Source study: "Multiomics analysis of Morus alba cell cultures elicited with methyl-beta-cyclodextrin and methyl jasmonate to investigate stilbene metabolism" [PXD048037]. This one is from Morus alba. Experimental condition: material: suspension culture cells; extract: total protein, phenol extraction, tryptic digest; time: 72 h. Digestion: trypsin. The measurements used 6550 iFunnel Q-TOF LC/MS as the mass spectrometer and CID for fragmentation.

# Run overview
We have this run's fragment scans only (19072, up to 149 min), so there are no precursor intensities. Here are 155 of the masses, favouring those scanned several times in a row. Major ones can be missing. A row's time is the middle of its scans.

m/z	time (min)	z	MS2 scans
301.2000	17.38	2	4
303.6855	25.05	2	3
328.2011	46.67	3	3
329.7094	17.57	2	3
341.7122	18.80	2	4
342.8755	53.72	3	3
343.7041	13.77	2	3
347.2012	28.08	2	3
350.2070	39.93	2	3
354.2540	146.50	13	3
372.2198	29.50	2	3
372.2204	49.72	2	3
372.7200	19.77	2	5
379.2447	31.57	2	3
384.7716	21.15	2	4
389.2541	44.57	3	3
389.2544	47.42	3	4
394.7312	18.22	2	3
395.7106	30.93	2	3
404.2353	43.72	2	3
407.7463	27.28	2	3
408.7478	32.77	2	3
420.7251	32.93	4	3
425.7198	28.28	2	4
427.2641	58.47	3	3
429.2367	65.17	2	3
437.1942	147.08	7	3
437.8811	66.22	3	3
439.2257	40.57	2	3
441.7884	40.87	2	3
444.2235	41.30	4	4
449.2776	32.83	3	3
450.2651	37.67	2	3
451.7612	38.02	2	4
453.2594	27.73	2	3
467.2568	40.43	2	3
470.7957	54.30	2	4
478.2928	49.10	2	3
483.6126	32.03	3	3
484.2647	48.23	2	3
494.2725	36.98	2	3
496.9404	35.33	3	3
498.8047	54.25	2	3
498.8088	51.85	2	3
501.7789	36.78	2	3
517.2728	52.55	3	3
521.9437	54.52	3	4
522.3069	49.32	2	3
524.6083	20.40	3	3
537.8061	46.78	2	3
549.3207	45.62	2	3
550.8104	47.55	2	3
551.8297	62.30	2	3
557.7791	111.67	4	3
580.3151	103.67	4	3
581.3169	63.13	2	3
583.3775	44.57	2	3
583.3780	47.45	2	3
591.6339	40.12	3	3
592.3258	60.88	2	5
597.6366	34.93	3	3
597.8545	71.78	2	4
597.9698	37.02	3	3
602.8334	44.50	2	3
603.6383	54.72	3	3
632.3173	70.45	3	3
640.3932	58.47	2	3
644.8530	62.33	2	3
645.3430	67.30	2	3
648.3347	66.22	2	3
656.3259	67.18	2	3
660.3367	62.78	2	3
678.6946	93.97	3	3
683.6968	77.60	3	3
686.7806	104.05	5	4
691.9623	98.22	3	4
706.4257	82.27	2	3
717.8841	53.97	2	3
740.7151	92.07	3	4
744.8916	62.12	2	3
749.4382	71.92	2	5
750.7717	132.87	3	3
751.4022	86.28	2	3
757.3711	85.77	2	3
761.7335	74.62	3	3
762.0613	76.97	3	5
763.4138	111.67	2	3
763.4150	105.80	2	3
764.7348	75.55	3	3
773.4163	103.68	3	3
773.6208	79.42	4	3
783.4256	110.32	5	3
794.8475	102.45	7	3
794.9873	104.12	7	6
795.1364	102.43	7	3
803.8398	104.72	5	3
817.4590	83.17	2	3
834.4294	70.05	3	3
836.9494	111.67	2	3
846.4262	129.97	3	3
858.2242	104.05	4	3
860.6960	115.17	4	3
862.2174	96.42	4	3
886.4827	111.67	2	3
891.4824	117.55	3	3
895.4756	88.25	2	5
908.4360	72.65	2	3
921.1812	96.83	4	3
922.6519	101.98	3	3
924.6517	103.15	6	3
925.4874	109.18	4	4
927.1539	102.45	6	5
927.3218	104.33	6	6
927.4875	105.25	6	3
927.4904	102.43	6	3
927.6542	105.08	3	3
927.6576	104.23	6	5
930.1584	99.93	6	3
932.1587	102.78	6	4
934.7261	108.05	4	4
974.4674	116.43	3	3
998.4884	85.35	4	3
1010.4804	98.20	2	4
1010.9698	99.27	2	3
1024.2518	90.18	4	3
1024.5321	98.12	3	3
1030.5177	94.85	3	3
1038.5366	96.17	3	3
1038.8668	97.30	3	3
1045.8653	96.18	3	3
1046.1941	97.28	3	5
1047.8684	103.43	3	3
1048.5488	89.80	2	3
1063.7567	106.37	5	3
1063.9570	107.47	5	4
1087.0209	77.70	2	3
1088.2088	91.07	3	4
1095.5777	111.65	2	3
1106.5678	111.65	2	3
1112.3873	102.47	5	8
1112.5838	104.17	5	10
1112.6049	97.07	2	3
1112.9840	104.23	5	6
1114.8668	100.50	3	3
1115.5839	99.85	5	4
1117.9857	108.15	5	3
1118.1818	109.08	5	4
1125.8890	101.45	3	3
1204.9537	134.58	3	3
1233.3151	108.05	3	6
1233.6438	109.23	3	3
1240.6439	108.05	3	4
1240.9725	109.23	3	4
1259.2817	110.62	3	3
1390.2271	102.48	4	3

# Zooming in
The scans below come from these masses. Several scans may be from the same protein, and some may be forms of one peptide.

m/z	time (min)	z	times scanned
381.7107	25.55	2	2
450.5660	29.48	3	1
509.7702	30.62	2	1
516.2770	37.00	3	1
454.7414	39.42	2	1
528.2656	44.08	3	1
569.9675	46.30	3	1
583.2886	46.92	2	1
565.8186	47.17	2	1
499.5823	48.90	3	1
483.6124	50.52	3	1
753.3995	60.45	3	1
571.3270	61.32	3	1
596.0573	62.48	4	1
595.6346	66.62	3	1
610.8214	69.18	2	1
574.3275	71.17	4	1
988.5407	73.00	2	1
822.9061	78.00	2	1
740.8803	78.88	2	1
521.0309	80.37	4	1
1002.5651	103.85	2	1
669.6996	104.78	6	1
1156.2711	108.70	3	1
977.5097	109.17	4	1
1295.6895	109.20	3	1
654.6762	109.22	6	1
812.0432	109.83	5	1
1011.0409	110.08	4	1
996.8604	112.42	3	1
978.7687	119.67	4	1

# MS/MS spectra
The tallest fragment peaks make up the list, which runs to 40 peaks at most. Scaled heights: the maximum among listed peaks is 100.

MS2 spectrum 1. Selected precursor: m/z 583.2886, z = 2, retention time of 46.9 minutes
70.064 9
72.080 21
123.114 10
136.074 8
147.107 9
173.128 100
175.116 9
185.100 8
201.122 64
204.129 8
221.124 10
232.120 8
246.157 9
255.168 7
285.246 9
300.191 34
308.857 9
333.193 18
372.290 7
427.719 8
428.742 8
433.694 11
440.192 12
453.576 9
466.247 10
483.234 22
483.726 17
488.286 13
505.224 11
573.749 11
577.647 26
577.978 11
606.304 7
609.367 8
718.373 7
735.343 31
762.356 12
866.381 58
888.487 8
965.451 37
Annotated peaks: y1 +R = 175.116, y2 +A = 246.157, y3 +S = 333.193, y5 +C[+57.0215]L = 606.304, y6 +E = 735.343, y7 +M = 866.381, y7^2 = 433.694, y8 +V = 965.451, y8^2 = 483.234, b2 +SI = 201.122, b3 +V = 300.191, a2 = 173.128, immonium V = 72.080
Plausible peptides:
  SIVMEC[+57.0215]LSAR - very strong
From: Uncharacterized protein (L484_001701, W9R7K2, Morus notabilis)

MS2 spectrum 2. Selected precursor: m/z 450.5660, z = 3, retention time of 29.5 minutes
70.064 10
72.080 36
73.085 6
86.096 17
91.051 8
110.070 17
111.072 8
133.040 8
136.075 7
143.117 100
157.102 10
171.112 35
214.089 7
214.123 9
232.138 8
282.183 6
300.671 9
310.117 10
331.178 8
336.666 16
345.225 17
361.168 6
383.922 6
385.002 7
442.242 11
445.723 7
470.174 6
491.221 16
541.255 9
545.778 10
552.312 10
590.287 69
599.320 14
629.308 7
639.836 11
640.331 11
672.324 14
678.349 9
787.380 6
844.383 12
Annotated peaks: y2 +GR = 232.138, y3 +L = 345.225, y6 +PDD = 672.324, y6^2 = 336.666, y8 +GD = 844.383, y9^2 +H = 491.221, y11^2 +VV = 590.287, y12^2 +V = 639.836, b2 +AV = 171.112, b7 = 678.349, b9^2 +PD = 445.723, y4-H2O = 442.242, a2 = 143.117, immonium P = 70.064, immonium V = 72.080, immonium L/I = 86.096, immonium H = 110.070
Plausible peptides:
  AVVVHGDPDDLGR - very strong
From: superoxide dismutase (L484_010230, W9RSS6, Morus notabilis)

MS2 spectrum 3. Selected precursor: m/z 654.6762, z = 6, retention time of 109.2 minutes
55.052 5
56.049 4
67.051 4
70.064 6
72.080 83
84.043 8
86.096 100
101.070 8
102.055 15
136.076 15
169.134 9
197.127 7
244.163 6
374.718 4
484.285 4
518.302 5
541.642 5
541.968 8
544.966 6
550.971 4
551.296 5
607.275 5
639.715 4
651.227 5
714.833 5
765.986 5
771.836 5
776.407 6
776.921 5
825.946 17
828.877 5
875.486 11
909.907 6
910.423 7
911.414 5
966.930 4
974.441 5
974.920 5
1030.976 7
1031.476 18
Annotated peaks: y2 +PK = 244.163, y12^2 = 771.836, y14^2 +YI = 909.907, y15^2 +E = 974.441, y16^2 +L = 1030.976, b2 +VP = 197.127, b15^2 = 825.946, b15^3 = 550.971, b16^2 +V = 875.486, a2 = 169.134, immonium P = 70.064, immonium V = 72.080, immonium E-H2O = 84.043, immonium L/I = 86.096, immonium Q = 101.070, immonium E = 102.055, immonium Y = 136.076
Plausible peptides:
  VPVLVHHDKPLAESQVILEYIDETWENYPILPK with a potassium ion in place of a proton (+37.956 Da) (unlocalised) - weak
From: glutathione transferase (L484_023664, W9RGX0, Morus notabilis), if the peptide is right

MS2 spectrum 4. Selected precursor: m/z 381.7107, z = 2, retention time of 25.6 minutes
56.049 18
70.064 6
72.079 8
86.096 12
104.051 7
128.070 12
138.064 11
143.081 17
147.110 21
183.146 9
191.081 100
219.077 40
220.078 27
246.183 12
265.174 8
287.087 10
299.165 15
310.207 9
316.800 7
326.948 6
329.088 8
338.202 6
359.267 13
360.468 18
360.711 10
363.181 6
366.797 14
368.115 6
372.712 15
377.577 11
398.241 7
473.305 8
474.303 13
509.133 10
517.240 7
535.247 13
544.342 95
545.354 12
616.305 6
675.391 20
Annotated peaks: y1 +K = 147.110, y2 +V = 246.183, y3 +I = 359.267, y4 +N = 473.305, y5 +A = 544.342, y6 +M = 675.391, y6^2 = 338.202, b2 +SM = 219.077, b5 +ANI = 517.240, b6 +V = 616.305, a2 = 191.081, p-H2O^2 = 372.712, immonium V = 72.079, immonium L/I = 86.096, immonium M = 104.051
Plausible peptides:
  SMANIVK - strong
From: Charged multivesicular body protein 1 (L484_008124, W9R194, Morus notabilis)

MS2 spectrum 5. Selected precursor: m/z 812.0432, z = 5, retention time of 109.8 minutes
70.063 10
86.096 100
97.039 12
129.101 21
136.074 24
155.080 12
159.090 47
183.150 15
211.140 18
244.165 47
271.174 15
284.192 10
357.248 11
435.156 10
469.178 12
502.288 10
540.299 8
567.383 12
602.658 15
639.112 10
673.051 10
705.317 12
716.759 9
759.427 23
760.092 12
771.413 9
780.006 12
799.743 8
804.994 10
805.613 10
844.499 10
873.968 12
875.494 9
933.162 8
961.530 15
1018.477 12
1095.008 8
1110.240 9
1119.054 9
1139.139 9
Annotated peaks: y2 +PK = 244.165, y3 +L = 357.248, y5 +PI = 567.383, y5^2 = 284.192, y7 +NY = 844.499, b2 +K[+43.0058]V = 271.174, b20^3 = 759.427, y1-H2O = 129.101, immonium P = 70.063, immonium L/I = 86.096, immonium Y = 136.074, immonium W = 159.090
Plausible peptides:
  K[+43.0058]VPVLVHHDKPLAESQVILEYIDETWENYPILPK - very weak
From: glutathione transferase (L484_023664, W9RGX0, Morus notabilis), if the peptide is right

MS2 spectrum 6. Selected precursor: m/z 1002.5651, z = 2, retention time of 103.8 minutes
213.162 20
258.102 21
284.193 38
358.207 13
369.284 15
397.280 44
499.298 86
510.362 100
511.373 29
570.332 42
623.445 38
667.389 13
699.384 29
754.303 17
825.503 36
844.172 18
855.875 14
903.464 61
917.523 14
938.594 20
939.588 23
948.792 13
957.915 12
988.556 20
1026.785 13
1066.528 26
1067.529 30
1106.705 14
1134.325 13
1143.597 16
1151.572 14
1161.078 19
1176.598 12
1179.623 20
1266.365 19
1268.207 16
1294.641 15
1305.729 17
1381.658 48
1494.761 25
Annotated peaks: y4 = 499.298, y5 +A = 570.332, y6 +E = 699.384, y8 +GF = 903.464, y9 +Y = 1066.528, y10 +I = 1179.623, y11 +D = 1294.641, y12 +S = 1381.658, y13 +I = 1494.761, b3 +LAV = 284.193, b4 +L = 397.280, b5 +L = 510.362, b6 +I = 623.445, b8 +SD = 825.503, b9 +I = 938.594, b12 +YGF = 1305.729, a4 = 369.284, y9+i = 1067.529
Plausible peptides:
  LAVLLISDIYGFEAPNLR - very strong
From: Dienelactone hydrolase domain-containing protein (L484_010045, W9SA73, Morus notabilis)

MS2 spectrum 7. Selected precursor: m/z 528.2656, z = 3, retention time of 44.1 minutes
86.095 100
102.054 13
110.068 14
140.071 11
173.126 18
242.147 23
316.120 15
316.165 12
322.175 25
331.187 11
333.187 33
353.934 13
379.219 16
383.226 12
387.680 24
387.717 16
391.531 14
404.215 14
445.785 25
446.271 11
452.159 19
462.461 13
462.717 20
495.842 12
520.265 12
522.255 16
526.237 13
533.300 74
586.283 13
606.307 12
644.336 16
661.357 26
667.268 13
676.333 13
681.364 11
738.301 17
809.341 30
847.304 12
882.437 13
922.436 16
Annotated peaks: y3 +TGR = 333.187, y4 +L = 446.271, y5 +S = 533.300, y6 +Q = 661.357, y6^2 = 331.187, b6 = 667.268, b7 +A = 738.301, b8 +A = 809.341, b9 +L = 922.436, b13^2 = 676.333, y3-NH3 = 316.165, y6-NH3 = 644.336, y6-H2O^2 = 322.175, y7-NH3^2 = 379.219, a1 = 102.054, p-H2O^3 = 522.255, immonium L/I = 86.095
Plausible peptides:
  EEEHAAAALQSLTGR - very strong
From: Splicing factor U2af small subunit B (L484_003564, W9R317, Morus notabilis)

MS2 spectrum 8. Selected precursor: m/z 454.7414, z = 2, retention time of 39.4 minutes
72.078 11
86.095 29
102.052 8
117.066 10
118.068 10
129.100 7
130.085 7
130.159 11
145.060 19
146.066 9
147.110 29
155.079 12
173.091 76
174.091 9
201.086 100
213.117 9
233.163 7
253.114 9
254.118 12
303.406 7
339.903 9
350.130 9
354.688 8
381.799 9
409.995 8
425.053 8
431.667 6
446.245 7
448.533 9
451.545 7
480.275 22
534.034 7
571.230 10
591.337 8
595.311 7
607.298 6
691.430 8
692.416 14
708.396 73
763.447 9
Annotated peaks: y1 +K = 147.110, y4 +SFV = 480.275, y5 +D = 595.311, y6 +I = 708.396, b2 +AE = 201.086, y1-H2O = 129.100, y1-NH3 = 130.085, a2 = 173.091, int DSF = 350.130, immonium V = 72.078, immonium L/I = 86.095
Plausible peptides:
  AEIDSFVK - very strong
From: Dienelactone hydrolase domain-containing protein (L484_010045, W9SA73, Morus notabilis)

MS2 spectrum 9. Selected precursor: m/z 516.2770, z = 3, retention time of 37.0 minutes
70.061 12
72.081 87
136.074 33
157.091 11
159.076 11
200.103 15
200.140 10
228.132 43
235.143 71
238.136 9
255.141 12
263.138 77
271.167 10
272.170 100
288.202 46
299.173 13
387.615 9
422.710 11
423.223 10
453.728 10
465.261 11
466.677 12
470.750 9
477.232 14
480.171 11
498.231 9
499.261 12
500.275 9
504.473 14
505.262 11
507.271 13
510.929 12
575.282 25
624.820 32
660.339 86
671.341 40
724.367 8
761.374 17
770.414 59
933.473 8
Annotated peaks: y7^2 = 453.728, y10^2 +GVS = 575.282, y11^2 +V = 624.820, y12^2 +A = 660.339, y13^2 +Q = 724.367, b2 +VQ = 228.132, b3 +A = 299.173, a2 = 200.140, immonium V = 72.081
Plausible peptides:
  VQAVGVSPDRFESR - strong
From: Uncharacterized protein (L484_001701, W9R7K2, Morus notabilis)

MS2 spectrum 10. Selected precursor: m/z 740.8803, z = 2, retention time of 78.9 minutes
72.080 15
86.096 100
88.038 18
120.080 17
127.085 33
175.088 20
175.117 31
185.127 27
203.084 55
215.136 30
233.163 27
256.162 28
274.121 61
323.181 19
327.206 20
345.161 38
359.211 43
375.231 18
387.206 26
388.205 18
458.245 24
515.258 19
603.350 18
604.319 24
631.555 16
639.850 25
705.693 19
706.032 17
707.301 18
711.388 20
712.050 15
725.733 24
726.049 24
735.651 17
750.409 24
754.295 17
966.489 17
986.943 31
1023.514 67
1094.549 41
Annotated peaks: y1 +R = 175.117, y3 +SL = 375.231, y5 +LD = 603.350, y6 +F = 750.409, y8 +SE = 966.489, y9 +G = 1023.514, y10 +A = 1094.549, y11^2 +L = 604.319, y12^2 +A = 639.850, b2 +AM = 203.084, b3 +A = 274.121, b4 +L = 387.206, b5 +A = 458.245, b6 +G = 515.258, a2 = 175.088, a4 = 359.211, int AL = 185.127, immonium L/I = 86.096, immonium F = 120.080
Plausible peptides:
  AMALAGSEFLDSLR - very strong
From: Uncharacterized protein (L484_001701, W9R7K2, Morus notabilis)

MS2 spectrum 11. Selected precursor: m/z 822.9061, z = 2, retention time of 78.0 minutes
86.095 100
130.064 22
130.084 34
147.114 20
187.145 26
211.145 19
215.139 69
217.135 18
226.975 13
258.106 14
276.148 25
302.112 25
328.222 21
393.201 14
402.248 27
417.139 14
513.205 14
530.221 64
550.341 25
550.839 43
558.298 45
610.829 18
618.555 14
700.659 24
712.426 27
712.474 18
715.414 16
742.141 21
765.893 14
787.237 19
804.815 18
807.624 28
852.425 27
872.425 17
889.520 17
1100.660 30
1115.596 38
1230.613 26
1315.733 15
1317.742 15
Annotated peaks: y3 +LNR = 402.248, y10 = 1115.596, y10^2 = 558.298, y11 +D = 1230.613, b2 +WD = 302.112, b4 +ID = 530.221, immonium L/I = 86.095
Plausible peptides:
  WDIDPSGEIMVLNR - strong
From: Uncharacterized protein (L484_001701, W9R7K2, Morus notabilis)

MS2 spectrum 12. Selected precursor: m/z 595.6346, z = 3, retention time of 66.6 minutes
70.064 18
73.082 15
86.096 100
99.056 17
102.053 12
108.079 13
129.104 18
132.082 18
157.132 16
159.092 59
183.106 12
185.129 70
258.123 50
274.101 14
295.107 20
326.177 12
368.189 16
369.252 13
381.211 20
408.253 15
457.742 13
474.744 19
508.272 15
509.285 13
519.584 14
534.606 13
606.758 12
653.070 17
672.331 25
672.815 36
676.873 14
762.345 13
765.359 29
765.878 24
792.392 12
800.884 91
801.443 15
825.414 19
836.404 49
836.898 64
Annotated peaks: y3 +AYK = 381.211, y7 = 825.414, y11^2 = 672.331, y12^2 +W = 765.359, y13^2 +A = 800.884, y14^2 +A = 836.404, b2 +LA = 185.129, a2 = 157.132, int AW = 258.123, int SDA = 274.101, immonium L/I = 86.096, immonium W = 159.092
Plausible peptides:
  LAAWLEEFNKSDAYK - strong
From: glutathione transferase (L484_005714, W9QWL1, Morus notabilis)

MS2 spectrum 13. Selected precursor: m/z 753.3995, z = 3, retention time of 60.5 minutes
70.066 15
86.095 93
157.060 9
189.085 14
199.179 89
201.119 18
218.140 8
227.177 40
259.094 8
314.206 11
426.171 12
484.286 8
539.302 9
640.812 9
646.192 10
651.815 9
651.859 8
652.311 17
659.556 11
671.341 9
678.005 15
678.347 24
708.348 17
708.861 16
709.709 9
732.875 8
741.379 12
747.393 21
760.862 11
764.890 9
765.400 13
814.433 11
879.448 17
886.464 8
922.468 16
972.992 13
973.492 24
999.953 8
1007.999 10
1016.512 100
Annotated peaks: none made
Plausible peptides: none found

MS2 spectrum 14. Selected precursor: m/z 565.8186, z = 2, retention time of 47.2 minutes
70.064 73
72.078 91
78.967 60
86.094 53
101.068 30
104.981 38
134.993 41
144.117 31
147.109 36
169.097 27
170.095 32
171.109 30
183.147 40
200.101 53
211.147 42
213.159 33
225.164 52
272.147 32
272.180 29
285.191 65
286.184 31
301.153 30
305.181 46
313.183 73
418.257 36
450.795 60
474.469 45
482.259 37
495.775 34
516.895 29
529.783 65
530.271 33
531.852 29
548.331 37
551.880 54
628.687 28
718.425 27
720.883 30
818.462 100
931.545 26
Annotated peaks: y3 +GTK = 305.181, y8 = 818.462, y9 +I = 931.545, b3 +AAG = 200.101, b4 +I = 313.183, a4 = 285.191, immonium L/I = 86.094
Plausible peptides:
  AAGITGIEIGTK - strong
From: RNA and export factor-binding protein 2 (L484_027188, W9S960, Morus notabilis)

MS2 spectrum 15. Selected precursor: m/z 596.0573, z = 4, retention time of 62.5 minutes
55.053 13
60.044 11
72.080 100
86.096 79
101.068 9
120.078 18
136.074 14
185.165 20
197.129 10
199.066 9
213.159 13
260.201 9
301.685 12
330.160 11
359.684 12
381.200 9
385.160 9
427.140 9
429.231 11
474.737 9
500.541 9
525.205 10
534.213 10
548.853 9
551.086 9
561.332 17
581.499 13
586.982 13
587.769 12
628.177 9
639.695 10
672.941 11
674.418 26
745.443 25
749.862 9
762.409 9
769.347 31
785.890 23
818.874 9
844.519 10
Annotated peaks: y5 = 561.332, y6 +I = 674.418, y7 +A = 745.443, y8 +V = 844.519, b6 = 762.409, b14^2 = 769.347, b15^2 +V = 818.874, immonium S = 60.044, immonium V = 72.080, immonium L/I = 86.096, immonium F = 120.078
Plausible peptides:
  ILHFHNNMTGDEGAVAISEVVK - weak
From: WPP domain-containing protein (L484_001000, W9RR90, Morus notabilis), if the peptide is right

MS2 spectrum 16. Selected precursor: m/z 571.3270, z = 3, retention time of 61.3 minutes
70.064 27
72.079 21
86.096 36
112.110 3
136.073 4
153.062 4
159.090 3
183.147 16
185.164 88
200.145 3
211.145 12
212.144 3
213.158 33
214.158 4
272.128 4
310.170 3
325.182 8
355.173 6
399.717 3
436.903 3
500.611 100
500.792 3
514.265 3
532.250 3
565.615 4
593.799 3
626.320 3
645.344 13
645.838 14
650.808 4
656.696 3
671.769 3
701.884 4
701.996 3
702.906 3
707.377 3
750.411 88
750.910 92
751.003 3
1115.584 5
Annotated peaks: y10^2 = 645.344, y11^2 +I = 701.884, y12^2 +P = 750.411, y12^3 = 500.611, b2 +LV = 213.158, a2 = 185.164, int PI = 211.145, immonium P = 70.064, immonium V = 72.079, immonium L/I = 86.096, immonium Y = 136.073, immonium W = 159.090, y12^2+i = 750.910
Plausible peptides:
  LVPINLQNRPAWYK - weak
From: glutathione transferase (L484_005714, W9QWL1, Morus notabilis), if the peptide is right

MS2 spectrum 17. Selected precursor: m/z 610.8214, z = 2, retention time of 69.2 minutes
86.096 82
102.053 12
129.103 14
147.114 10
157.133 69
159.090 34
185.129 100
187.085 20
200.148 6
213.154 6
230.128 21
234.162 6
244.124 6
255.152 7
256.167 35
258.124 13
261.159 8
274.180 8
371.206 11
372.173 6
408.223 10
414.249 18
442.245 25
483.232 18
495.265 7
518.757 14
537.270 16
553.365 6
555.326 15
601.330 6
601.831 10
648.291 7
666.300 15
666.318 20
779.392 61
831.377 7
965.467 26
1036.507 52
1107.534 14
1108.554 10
Against scan 12, the neutral mass is about 564.25 Da lighter. Recurring here: that scan's b2. Moved by the same mass, divided by the ion's charge: scan 12's y7 to 261.159 (y2 here), y12^2 to 483.232 (y7^2 here), y13^2 to 518.757 (y8^2 here).
Annotated peaks: y1 +K = 147.114, y2 +N = 261.159, y3 +F = 408.223, y4 +E = 537.270, y5 +E = 666.318, y6 +L = 779.392, y7 +W = 965.467, y7^2 = 483.232, y8 +A = 1036.507, y8^2 = 518.757, y9 +A = 1107.534, b2 +LA = 185.129, b3 +A = 256.167, b4 +W = 442.245, b5 +L = 555.326, y1-H2O = 129.103, y5-H2O = 648.291, a2 = 157.133, a4 = 414.249, int AW-CO = 230.128, int AW = 258.124, int AWL = 371.206, int LEE = 372.173, immonium L/I = 86.096, immonium E = 102.053, immonium W = 159.090
Plausible peptides:
  LAAWLEEFNK - very strong
From: glutathione transferase (L484_005714, W9QWL1, Morus notabilis)

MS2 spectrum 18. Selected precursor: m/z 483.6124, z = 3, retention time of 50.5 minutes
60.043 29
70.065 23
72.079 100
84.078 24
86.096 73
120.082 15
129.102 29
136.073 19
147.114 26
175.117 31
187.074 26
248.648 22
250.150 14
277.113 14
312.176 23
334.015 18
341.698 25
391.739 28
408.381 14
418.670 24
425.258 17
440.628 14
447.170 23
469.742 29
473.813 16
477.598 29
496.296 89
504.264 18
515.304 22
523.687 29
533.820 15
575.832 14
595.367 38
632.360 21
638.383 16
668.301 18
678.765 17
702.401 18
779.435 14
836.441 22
Annotated peaks: y1 +R = 175.117, y2 +H = 312.176, y3 +L = 425.258, y4 +A = 496.296, y4^2 = 248.648, y5 +V = 595.367, y6^2 +S = 341.698, b8-H2O = 836.441, b10-NH3^2 = 504.264, p-H2O^3 = 477.598, immonium S = 60.043, immonium P = 70.065, immonium V = 72.079, immonium L/I = 86.096
Plausible peptides:
  [+27.9949]-ELLKPSASVALHR - weak
  ELLKPS[+27.9949]ASVALHR - very weak
  ELLKPSAS[+27.9949]VALHR - very weak
From: 26S protease regulatory subunit 6B-like protein (L484_018812, W9R6T4, Morus notabilis), if the peptide is right

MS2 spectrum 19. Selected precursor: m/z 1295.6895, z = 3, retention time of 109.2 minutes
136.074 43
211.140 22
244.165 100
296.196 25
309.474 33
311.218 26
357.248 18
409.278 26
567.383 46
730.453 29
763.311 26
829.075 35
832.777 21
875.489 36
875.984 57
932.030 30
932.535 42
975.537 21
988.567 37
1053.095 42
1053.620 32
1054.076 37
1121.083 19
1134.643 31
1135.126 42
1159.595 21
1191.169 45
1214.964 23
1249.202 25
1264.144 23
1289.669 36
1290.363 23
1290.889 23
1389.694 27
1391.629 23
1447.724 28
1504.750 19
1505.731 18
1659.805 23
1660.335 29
Annotated peaks: y2 +PK = 244.165, y3 +L = 357.248, y5 +PI = 567.383, y6 +Y = 730.453, y9 +WEN = 1159.595, y11 +ET = 1389.694, y12 +D = 1504.750, b3 +VPV = 296.196, b4 +L = 409.278, b16^2 = 875.489, b17^2 +I = 932.030, b18^2 +L = 988.567, b19^2 +E = 1053.095, b20^2 +Y = 1134.643, b21^2 +I = 1191.169, b28^2 = 1659.805, p-H2O^3 = 1289.669, immonium Y = 136.074, b16^2+i = 875.984, b17^2+i = 932.535
Plausible peptides:
  VPVLVHHDKPLAESQVILEYIDETWENYPILPK - strong
From: glutathione transferase (L484_023664, W9RGX0, Morus notabilis)

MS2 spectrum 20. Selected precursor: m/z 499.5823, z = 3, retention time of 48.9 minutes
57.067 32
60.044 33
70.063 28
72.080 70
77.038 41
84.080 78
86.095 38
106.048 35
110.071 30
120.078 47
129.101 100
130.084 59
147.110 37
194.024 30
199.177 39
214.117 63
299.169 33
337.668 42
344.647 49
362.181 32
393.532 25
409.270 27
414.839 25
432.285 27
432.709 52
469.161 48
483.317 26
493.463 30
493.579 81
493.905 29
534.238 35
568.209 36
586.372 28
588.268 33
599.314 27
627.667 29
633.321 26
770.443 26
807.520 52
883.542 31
Annotated peaks: y4 = 432.285, b4 = 568.209, y1-H2O = 129.101, y1-NH3 = 130.084, y11-NH3^2 = 633.321, p-H2O^3 = 493.579, p-NH3^3 = 493.905, immonium S = 60.044, immonium V = 72.080, immonium K-NH3 = 84.080, immonium H = 110.071, immonium F = 120.078
Plausible peptides:
  [+27.9949]-WSHEFVNHSVVK - very weak
From: glutathione transferase (L484_023664, W9RGX0, Morus notabilis), if the peptide is right

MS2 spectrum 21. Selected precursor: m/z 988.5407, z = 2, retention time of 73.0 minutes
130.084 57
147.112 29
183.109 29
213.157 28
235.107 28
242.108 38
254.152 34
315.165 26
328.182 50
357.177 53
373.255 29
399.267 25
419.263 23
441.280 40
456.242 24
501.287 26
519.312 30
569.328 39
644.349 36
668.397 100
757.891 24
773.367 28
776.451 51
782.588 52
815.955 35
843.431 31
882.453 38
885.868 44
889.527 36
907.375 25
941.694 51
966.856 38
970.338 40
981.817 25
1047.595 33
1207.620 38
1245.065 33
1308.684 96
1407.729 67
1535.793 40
Annotated peaks: y1 +K = 147.112, y5 = 519.312, y8 +GLS = 776.451, y9 +L = 889.527, y11 +GT = 1047.595, y12 +C[+57.0215] = 1207.620, y13 +T = 1308.684, y14 +V = 1407.729, y15 +Q = 1535.793, y17^2 +DL = 882.453, b2 +LV = 213.157, b3 +D = 328.182, b5 +LQ = 569.328, b6 +V = 668.397, y1-NH3 = 130.084, y16-H2O^2 = 815.955, int VDLQ = 456.242
Plausible peptides:
  LVDLQVTC[+57.0215]GTLGLSTATVK - very strong
From: 2-isopropylmalate synthase (L484_024708, W9R4M5, Morus notabilis)

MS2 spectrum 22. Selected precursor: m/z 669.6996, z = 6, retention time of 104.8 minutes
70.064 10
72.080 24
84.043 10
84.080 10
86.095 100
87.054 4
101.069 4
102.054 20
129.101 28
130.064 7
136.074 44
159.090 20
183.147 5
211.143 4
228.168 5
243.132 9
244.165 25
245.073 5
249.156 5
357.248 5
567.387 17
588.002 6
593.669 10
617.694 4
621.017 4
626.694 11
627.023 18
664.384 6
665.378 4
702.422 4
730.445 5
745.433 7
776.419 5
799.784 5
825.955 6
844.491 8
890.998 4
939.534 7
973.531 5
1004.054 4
Compared with scan 19, this peptide measures about 128.11 Da heavier. Recurring here: that scan's y2, y3, y5 and y6. Moved by the same mass, divided by the ion's charge: scan 19's b16^2 to 939.534 (b17^2 here).
Annotated peaks: y2 +PK = 244.165, y3 +L = 357.248, y5 +PI = 567.387, y6 +Y = 730.445, y7 +N = 844.491, y8 +E = 973.531, b2 +KV = 228.168, b15^2 = 825.955, b16^3 +Q = 593.669, b17^2 +V = 939.534, b17^3 = 626.694, b18^3 +I = 664.384, y1-H2O = 129.101, b2-NH3 = 211.143, int LE = 243.132, immonium P = 70.064, immonium V = 72.080, immonium E-H2O = 84.043, immonium K-NH3 = 84.080, immonium L/I = 86.095, immonium N = 87.054, immonium E = 102.054, immonium Y = 136.074, immonium W = 159.090, b17^3+i = 627.023
Plausible peptides:
  KVPVLVHHDKPLAESQVILEYIDETWENYPILPK - strong
From: glutathione transferase (L484_023664, W9RGX0, Morus notabilis)

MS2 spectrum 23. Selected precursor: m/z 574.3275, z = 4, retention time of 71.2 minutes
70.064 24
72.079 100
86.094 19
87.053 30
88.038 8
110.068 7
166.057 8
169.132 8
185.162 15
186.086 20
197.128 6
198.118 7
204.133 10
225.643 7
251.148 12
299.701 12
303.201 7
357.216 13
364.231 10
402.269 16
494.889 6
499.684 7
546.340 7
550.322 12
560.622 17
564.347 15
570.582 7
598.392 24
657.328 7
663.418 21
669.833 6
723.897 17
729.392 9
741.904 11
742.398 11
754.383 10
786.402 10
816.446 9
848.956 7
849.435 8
Annotated peaks: y2 +GK = 204.133, y3 +V = 303.201, y4 +V = 402.269, y6 +PV = 598.392, y6^2 = 299.701, y7^2 +D = 357.216, y14^2 = 723.897, y16^2 +AN = 816.446, b2 +IH = 251.148, b3 +L = 364.231, b5 +SL = 564.347, b6 +V = 663.418, b14^2 = 741.904, b16^2 +VD = 848.956, b5-H2O = 546.340, int PV-CO = 169.132, int AN = 186.086, int PV = 197.128, immonium P = 70.064, immonium V = 72.079, immonium L/I = 86.094, immonium D = 88.038
Plausible peptides:
  IHLSLVANPSHLEAVDPVVVGK - very strong
From: 2-oxoglutarate dehydrogenase, mitochondrial (L484_025386, W9R2F3, Morus notabilis)

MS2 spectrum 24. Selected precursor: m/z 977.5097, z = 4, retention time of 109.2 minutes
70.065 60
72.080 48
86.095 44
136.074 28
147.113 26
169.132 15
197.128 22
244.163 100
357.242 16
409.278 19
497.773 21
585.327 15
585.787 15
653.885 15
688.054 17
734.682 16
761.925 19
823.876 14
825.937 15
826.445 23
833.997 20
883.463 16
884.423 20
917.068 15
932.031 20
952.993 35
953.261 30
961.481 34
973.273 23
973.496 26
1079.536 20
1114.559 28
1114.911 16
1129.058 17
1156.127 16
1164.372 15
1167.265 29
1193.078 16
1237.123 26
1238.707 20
Annotated peaks: y1 +K = 147.113, y2 +P = 244.163, y17^2 = 1079.536, y18^2 +V = 1129.058, b2 +VP = 197.128, b4 +VL = 409.278, b12^2 = 653.885, b14^2 +ES = 761.925, b15^2 +Q = 825.937, b17^2 +VI = 932.031, a2 = 169.132, p-NH3^4 = 973.273, immonium P = 70.065, immonium V = 72.080, immonium L/I = 86.095, immonium Y = 136.074, b15^2+i = 826.445
Plausible peptides:
  VPVLVHHDKPLAESQVILEYIDETWENYPILPK plus a sodium ion in place of a proton (+21.982 Da), site not determined - weak
From: glutathione transferase (L484_023664, W9RGX0, Morus notabilis), if the peptide is right

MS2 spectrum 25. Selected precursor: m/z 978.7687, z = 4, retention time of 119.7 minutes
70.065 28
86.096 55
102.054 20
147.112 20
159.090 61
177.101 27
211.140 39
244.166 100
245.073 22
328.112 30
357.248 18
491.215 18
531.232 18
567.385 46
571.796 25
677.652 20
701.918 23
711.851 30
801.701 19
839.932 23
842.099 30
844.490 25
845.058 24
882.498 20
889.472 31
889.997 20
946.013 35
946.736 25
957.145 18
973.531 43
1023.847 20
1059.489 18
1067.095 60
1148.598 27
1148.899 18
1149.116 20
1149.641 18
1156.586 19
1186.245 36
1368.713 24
Annotated peaks: y1 +K = 147.112, y2 +P = 244.166, y3 +L = 357.248, y5 +PI = 567.385, y7 +NY = 844.490, y8 +E = 973.531, b10 = 1149.641, y9-NH3^2 = 571.796, b24-NH3^2 = 1368.713, immonium P = 70.065, immonium L/I = 86.096, immonium E = 102.054, immonium W = 159.090
Plausible peptides:
  [+27.9949]-VPVLVHHNKPLAESQVILEYIDETWENYPILPK - very weak
From: a variant or close relative of glutathione transferase (L484_023664, W9RGX0, Morus notabilis), if the peptide is right

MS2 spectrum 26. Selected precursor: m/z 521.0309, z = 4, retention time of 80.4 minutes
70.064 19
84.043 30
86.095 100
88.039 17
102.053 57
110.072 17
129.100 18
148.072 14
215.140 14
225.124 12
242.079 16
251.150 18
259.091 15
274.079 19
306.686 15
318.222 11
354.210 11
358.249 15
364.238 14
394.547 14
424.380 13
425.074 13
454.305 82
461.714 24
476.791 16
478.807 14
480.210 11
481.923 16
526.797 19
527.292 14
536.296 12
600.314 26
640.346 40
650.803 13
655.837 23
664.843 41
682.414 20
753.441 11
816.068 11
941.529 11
Annotated peaks: y4 = 454.305, y6 +ID = 682.414, y10^2 = 600.314, y11^2 +E = 664.843, b2 +LH = 251.150, b3 +L = 364.238, b5 +FE = 640.346, b6 +L = 753.441, y9-H2O^2 = 526.797, y9-NH3^2 = 527.292, y11-H2O^2 = 655.837, int EE = 259.091, immonium P = 70.064, immonium E-H2O = 84.043, immonium L/I = 86.095, immonium D = 88.039, immonium H = 110.072
Plausible peptides:
  LHLFELEEEMKIDPPIK - strong
From: Uncharacterized protein (L484_001701, W9R7K2, Morus notabilis)

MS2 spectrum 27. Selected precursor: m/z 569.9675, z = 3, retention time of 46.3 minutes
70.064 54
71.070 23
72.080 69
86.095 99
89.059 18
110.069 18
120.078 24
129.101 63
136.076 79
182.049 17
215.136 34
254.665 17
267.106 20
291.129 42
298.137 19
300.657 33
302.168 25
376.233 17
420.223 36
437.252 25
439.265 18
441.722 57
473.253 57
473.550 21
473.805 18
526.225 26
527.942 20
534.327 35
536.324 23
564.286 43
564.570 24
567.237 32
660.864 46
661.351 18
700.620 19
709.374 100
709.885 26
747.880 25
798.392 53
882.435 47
Annotated peaks: none made
Plausible peptides: unassigned

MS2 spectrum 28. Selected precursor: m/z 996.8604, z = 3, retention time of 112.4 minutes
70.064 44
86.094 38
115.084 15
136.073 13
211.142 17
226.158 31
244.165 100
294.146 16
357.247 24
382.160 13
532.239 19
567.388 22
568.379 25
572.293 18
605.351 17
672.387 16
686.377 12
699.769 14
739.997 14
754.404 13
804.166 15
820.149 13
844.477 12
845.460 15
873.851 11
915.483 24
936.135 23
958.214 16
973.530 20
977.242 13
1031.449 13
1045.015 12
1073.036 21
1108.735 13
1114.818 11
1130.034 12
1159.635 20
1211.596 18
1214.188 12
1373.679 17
Relative to scan 19, this peptide measures about 896.49 Da lighter. Shared peaks include scan 19's y2, y3 and y5.
Annotated peaks: y2 +PK = 244.165, y3 +L = 357.247, y5 +PI = 567.388, y7 +NY = 844.477, y8 +E = 973.530, y9 +W = 1159.635, b2 +KP = 226.158, b7 = 754.404, b12^2 = 686.377, b16^2 = 915.483, b18^2 +WE = 1073.036, b20^2 +NY = 1211.596, y23-NH3^2 = 1373.679, int PL = 211.142, immonium P = 70.064, immonium L/I = 86.094, immonium Y = 136.073
Plausible peptides:
  KPLAESQVILEYIDETWENYPILPK - strong
From: glutathione transferase (L484_023664, W9RGX0, Morus notabilis)

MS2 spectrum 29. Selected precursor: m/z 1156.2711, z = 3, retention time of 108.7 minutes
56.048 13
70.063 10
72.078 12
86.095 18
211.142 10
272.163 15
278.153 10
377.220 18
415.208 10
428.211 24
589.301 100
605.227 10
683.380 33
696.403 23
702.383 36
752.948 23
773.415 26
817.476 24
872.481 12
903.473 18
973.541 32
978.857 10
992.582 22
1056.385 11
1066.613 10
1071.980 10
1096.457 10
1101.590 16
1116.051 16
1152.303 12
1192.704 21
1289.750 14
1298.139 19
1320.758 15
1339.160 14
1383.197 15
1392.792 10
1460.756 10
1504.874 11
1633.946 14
Annotated peaks: none made
Plausible peptides: no peptide assigned

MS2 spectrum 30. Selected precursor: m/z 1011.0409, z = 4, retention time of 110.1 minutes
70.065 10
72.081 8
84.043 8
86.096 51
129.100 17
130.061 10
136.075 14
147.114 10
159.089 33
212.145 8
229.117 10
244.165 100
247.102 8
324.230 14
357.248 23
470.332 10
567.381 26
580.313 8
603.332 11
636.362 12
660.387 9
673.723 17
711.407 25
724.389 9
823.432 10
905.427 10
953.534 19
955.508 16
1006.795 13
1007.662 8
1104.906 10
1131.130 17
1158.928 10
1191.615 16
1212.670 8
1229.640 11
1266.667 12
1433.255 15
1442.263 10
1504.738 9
Annotated peaks: y1 +K = 147.114, y2 +P = 244.165, y3 +L = 357.248, y4 +I = 470.332, y5 +P = 567.381, y9^2 = 580.313, y12 +DET = 1504.738, b17^2 = 953.534, b18^3 +I = 673.723, b19^3 +L = 711.407, b20^2 +E = 1131.130, b21^2 +Y = 1212.670, b29^3 = 1158.928, b32^3 +PIL = 1266.667, y8-H2O = 955.508, b25-NH3^2 = 1433.255, p-NH3^4 = 1006.795, int ID = 229.117, int PIL = 324.230, immonium P = 70.065, immonium V = 72.081, immonium L/I = 86.096, immonium Y = 136.075, immonium W = 159.089
Plausible peptides:
  KVPVLVHHDKPLAES[+27.9949]QVILEYIDETWENYPILPK - very weak
  [+27.9949]-KVPVLVHHDKPLAESQVILEYIDETWENYPILPK - very weak
From: glutathione transferase (L484_023664, W9RGX0, Morus notabilis), if the peptide is right

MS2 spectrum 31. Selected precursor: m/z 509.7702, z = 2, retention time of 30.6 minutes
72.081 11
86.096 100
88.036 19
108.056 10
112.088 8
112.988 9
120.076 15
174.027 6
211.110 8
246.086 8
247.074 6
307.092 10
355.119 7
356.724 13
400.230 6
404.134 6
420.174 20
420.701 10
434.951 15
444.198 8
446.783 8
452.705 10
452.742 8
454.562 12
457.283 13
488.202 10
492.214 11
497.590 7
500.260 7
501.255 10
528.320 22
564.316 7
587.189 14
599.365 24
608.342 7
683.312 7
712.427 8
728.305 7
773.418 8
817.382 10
Annotated peaks: y4 = 457.283, y5 +A = 528.320, y6 +A = 599.365, y7^2 +I = 356.724, b2 +[+27.9949]-YD = 307.092, b3 +I = 420.174, p-NH3^2 = 501.255, immonium L/I = 86.096, immonium R-NH3 = 112.088
Plausible peptides:
  [+27.9949]-YDIAAGRPK - moderate
From: glutathione transferase (L484_005714, W9QWL1, Morus notabilis), if the peptide is right

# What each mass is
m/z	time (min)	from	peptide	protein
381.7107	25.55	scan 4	SMANIVK	Charged multivesicular body protein 1 (W9R194)
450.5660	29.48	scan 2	AVVVHGDPDDLGR	superoxide dismutase (W9RSS6)
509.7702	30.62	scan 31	[+27.9949]-YDIAAGRPK (uncertain)	glutathione transferase (W9QWL1), if the peptide is right
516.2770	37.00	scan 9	VQAVGVSPDRFESR	Uncharacterized protein (W9R7K2)
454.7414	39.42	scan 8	AEIDSFVK	Dienelactone hydrolase domain-containing protein (W9SA73)
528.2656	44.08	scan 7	EEEHAAAALQSLTGR	Splicing factor U2af small subunit B (W9R317)
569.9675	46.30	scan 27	unknown	-
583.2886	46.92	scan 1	SIVMEC[+57.0215]LSAR	Uncharacterized protein (W9R7K2)
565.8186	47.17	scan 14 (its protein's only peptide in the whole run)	AAGITGIEIGTK	RNA and export factor-binding protein 2 (W9S960) (rests on one peptide)
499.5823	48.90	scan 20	[+27.9949]-WSHEFVNHSVVK (only a guess)	glutathione transferase (W9RGX0), if the peptide is right
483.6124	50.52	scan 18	[+27.9949]-ELLKPSASVALHR (only a guess)	26S protease regulatory subunit 6B-like protein (W9R6T4), if the peptide is right
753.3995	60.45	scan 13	unknown	-
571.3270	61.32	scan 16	LVPINLQNRPAWYK (uncertain)	glutathione transferase (W9QWL1), if the peptide is right
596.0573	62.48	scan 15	ILHFHNNMTGDEGAVAISEVVK (uncertain)	WPP domain-containing protein (W9RR90), if the peptide is right
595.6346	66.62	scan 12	LAAWLEEFNKSDAYK	glutathione transferase (W9QWL1)
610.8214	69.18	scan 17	LAAWLEEFNK	glutathione transferase (W9QWL1)
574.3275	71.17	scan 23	IHLSLVANPSHLEAVDPVVVGK	2-oxoglutarate dehydrogenase, mitochondrial (W9R2F3)
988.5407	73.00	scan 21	LVDLQVTC[+57.0215]GTLGLSTATVK	2-isopropylmalate synthase (W9R4M5)
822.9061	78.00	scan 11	WDIDPSGEIMVLNR	Uncharacterized protein (W9R7K2)
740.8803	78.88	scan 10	AMALAGSEFLDSLR	Uncharacterized protein (W9R7K2)
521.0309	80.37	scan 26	LHLFELEEEMKIDPPIK	Uncharacterized protein (W9R7K2)
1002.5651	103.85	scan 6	LAVLLISDIYGFEAPNLR	Dienelactone hydrolase domain-containing protein (W9SA73)
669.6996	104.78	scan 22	KVPVLVHHDKPLAESQVILEYIDETWENYPILPK	glutathione transferase (W9RGX0)
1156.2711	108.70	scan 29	unknown	-
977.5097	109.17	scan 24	VPVLVHHDKPLAESQVILEYIDETWENYPILPK, carrying a sodium ion in place of a proton (+21.982 Da) at an undetermined site (only a guess)	glutathione transferase (W9RGX0), if the peptide is right
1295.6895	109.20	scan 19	VPVLVHHDKPLAESQVILEYIDETWENYPILPK	glutathione transferase (W9RGX0)
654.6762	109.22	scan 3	VPVLVHHDKPLAESQVILEYIDETWENYPILPK and a potassium ion in place of a proton (+37.956 Da), position not fixed by the fragments (only a guess)	glutathione transferase (W9RGX0), if the peptide is right
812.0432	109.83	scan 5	K[+43.0058]VPVLVHHDKPLAESQVILEYIDETWENYPILPK (only a guess)	glutathione transferase (W9RGX0), if the peptide is right
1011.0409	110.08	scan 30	KVPVLVHHDKPLAES[+27.9949]QVILEYIDETWENYPILPK (only a guess)	glutathione transferase (W9RGX0), if the peptide is right
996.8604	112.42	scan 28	KPLAESQVILEYIDETWENYPILPK	glutathione transferase (W9RGX0)
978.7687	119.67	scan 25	[+27.9949]-VPVLVHHNKPLAESQVILEYIDETWENYPILPK (only a guess)	a variant or close relative of glutathione transferase (W9RGX0), if the peptide is right

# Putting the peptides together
- Scans 1, 9, 10, 11 and 26: 5 peptides of Uncharacterized protein (L484_001701, W9R7K2, Morus notabilis). These scans cover residues 237-250, 261-284, 290-306 and 320-333 of its 385 residues.
- Scans 6 and 8: 2 peptides of Dienelactone hydrolase domain-containing protein (L484_010045, W9SA73, Morus notabilis). These scans cover residues 40-57 and 192-199 of its 239 residues.
- Scans 12 and 17: 2 peptides of glutathione transferase (L484_005714, W9QWL1, Morus notabilis). These scans cover residues 214-228 of its 418 residues. Scans 16 and 31 may belong here too.
- Scans 19, 22 and 28: 3 peptides of glutathione transferase (L484_023664, W9RGX0, Morus notabilis). These scans cover residues 53-86 of its 217 residues. Scans 3, 5, 20, 24, 25 and 30 may belong here too.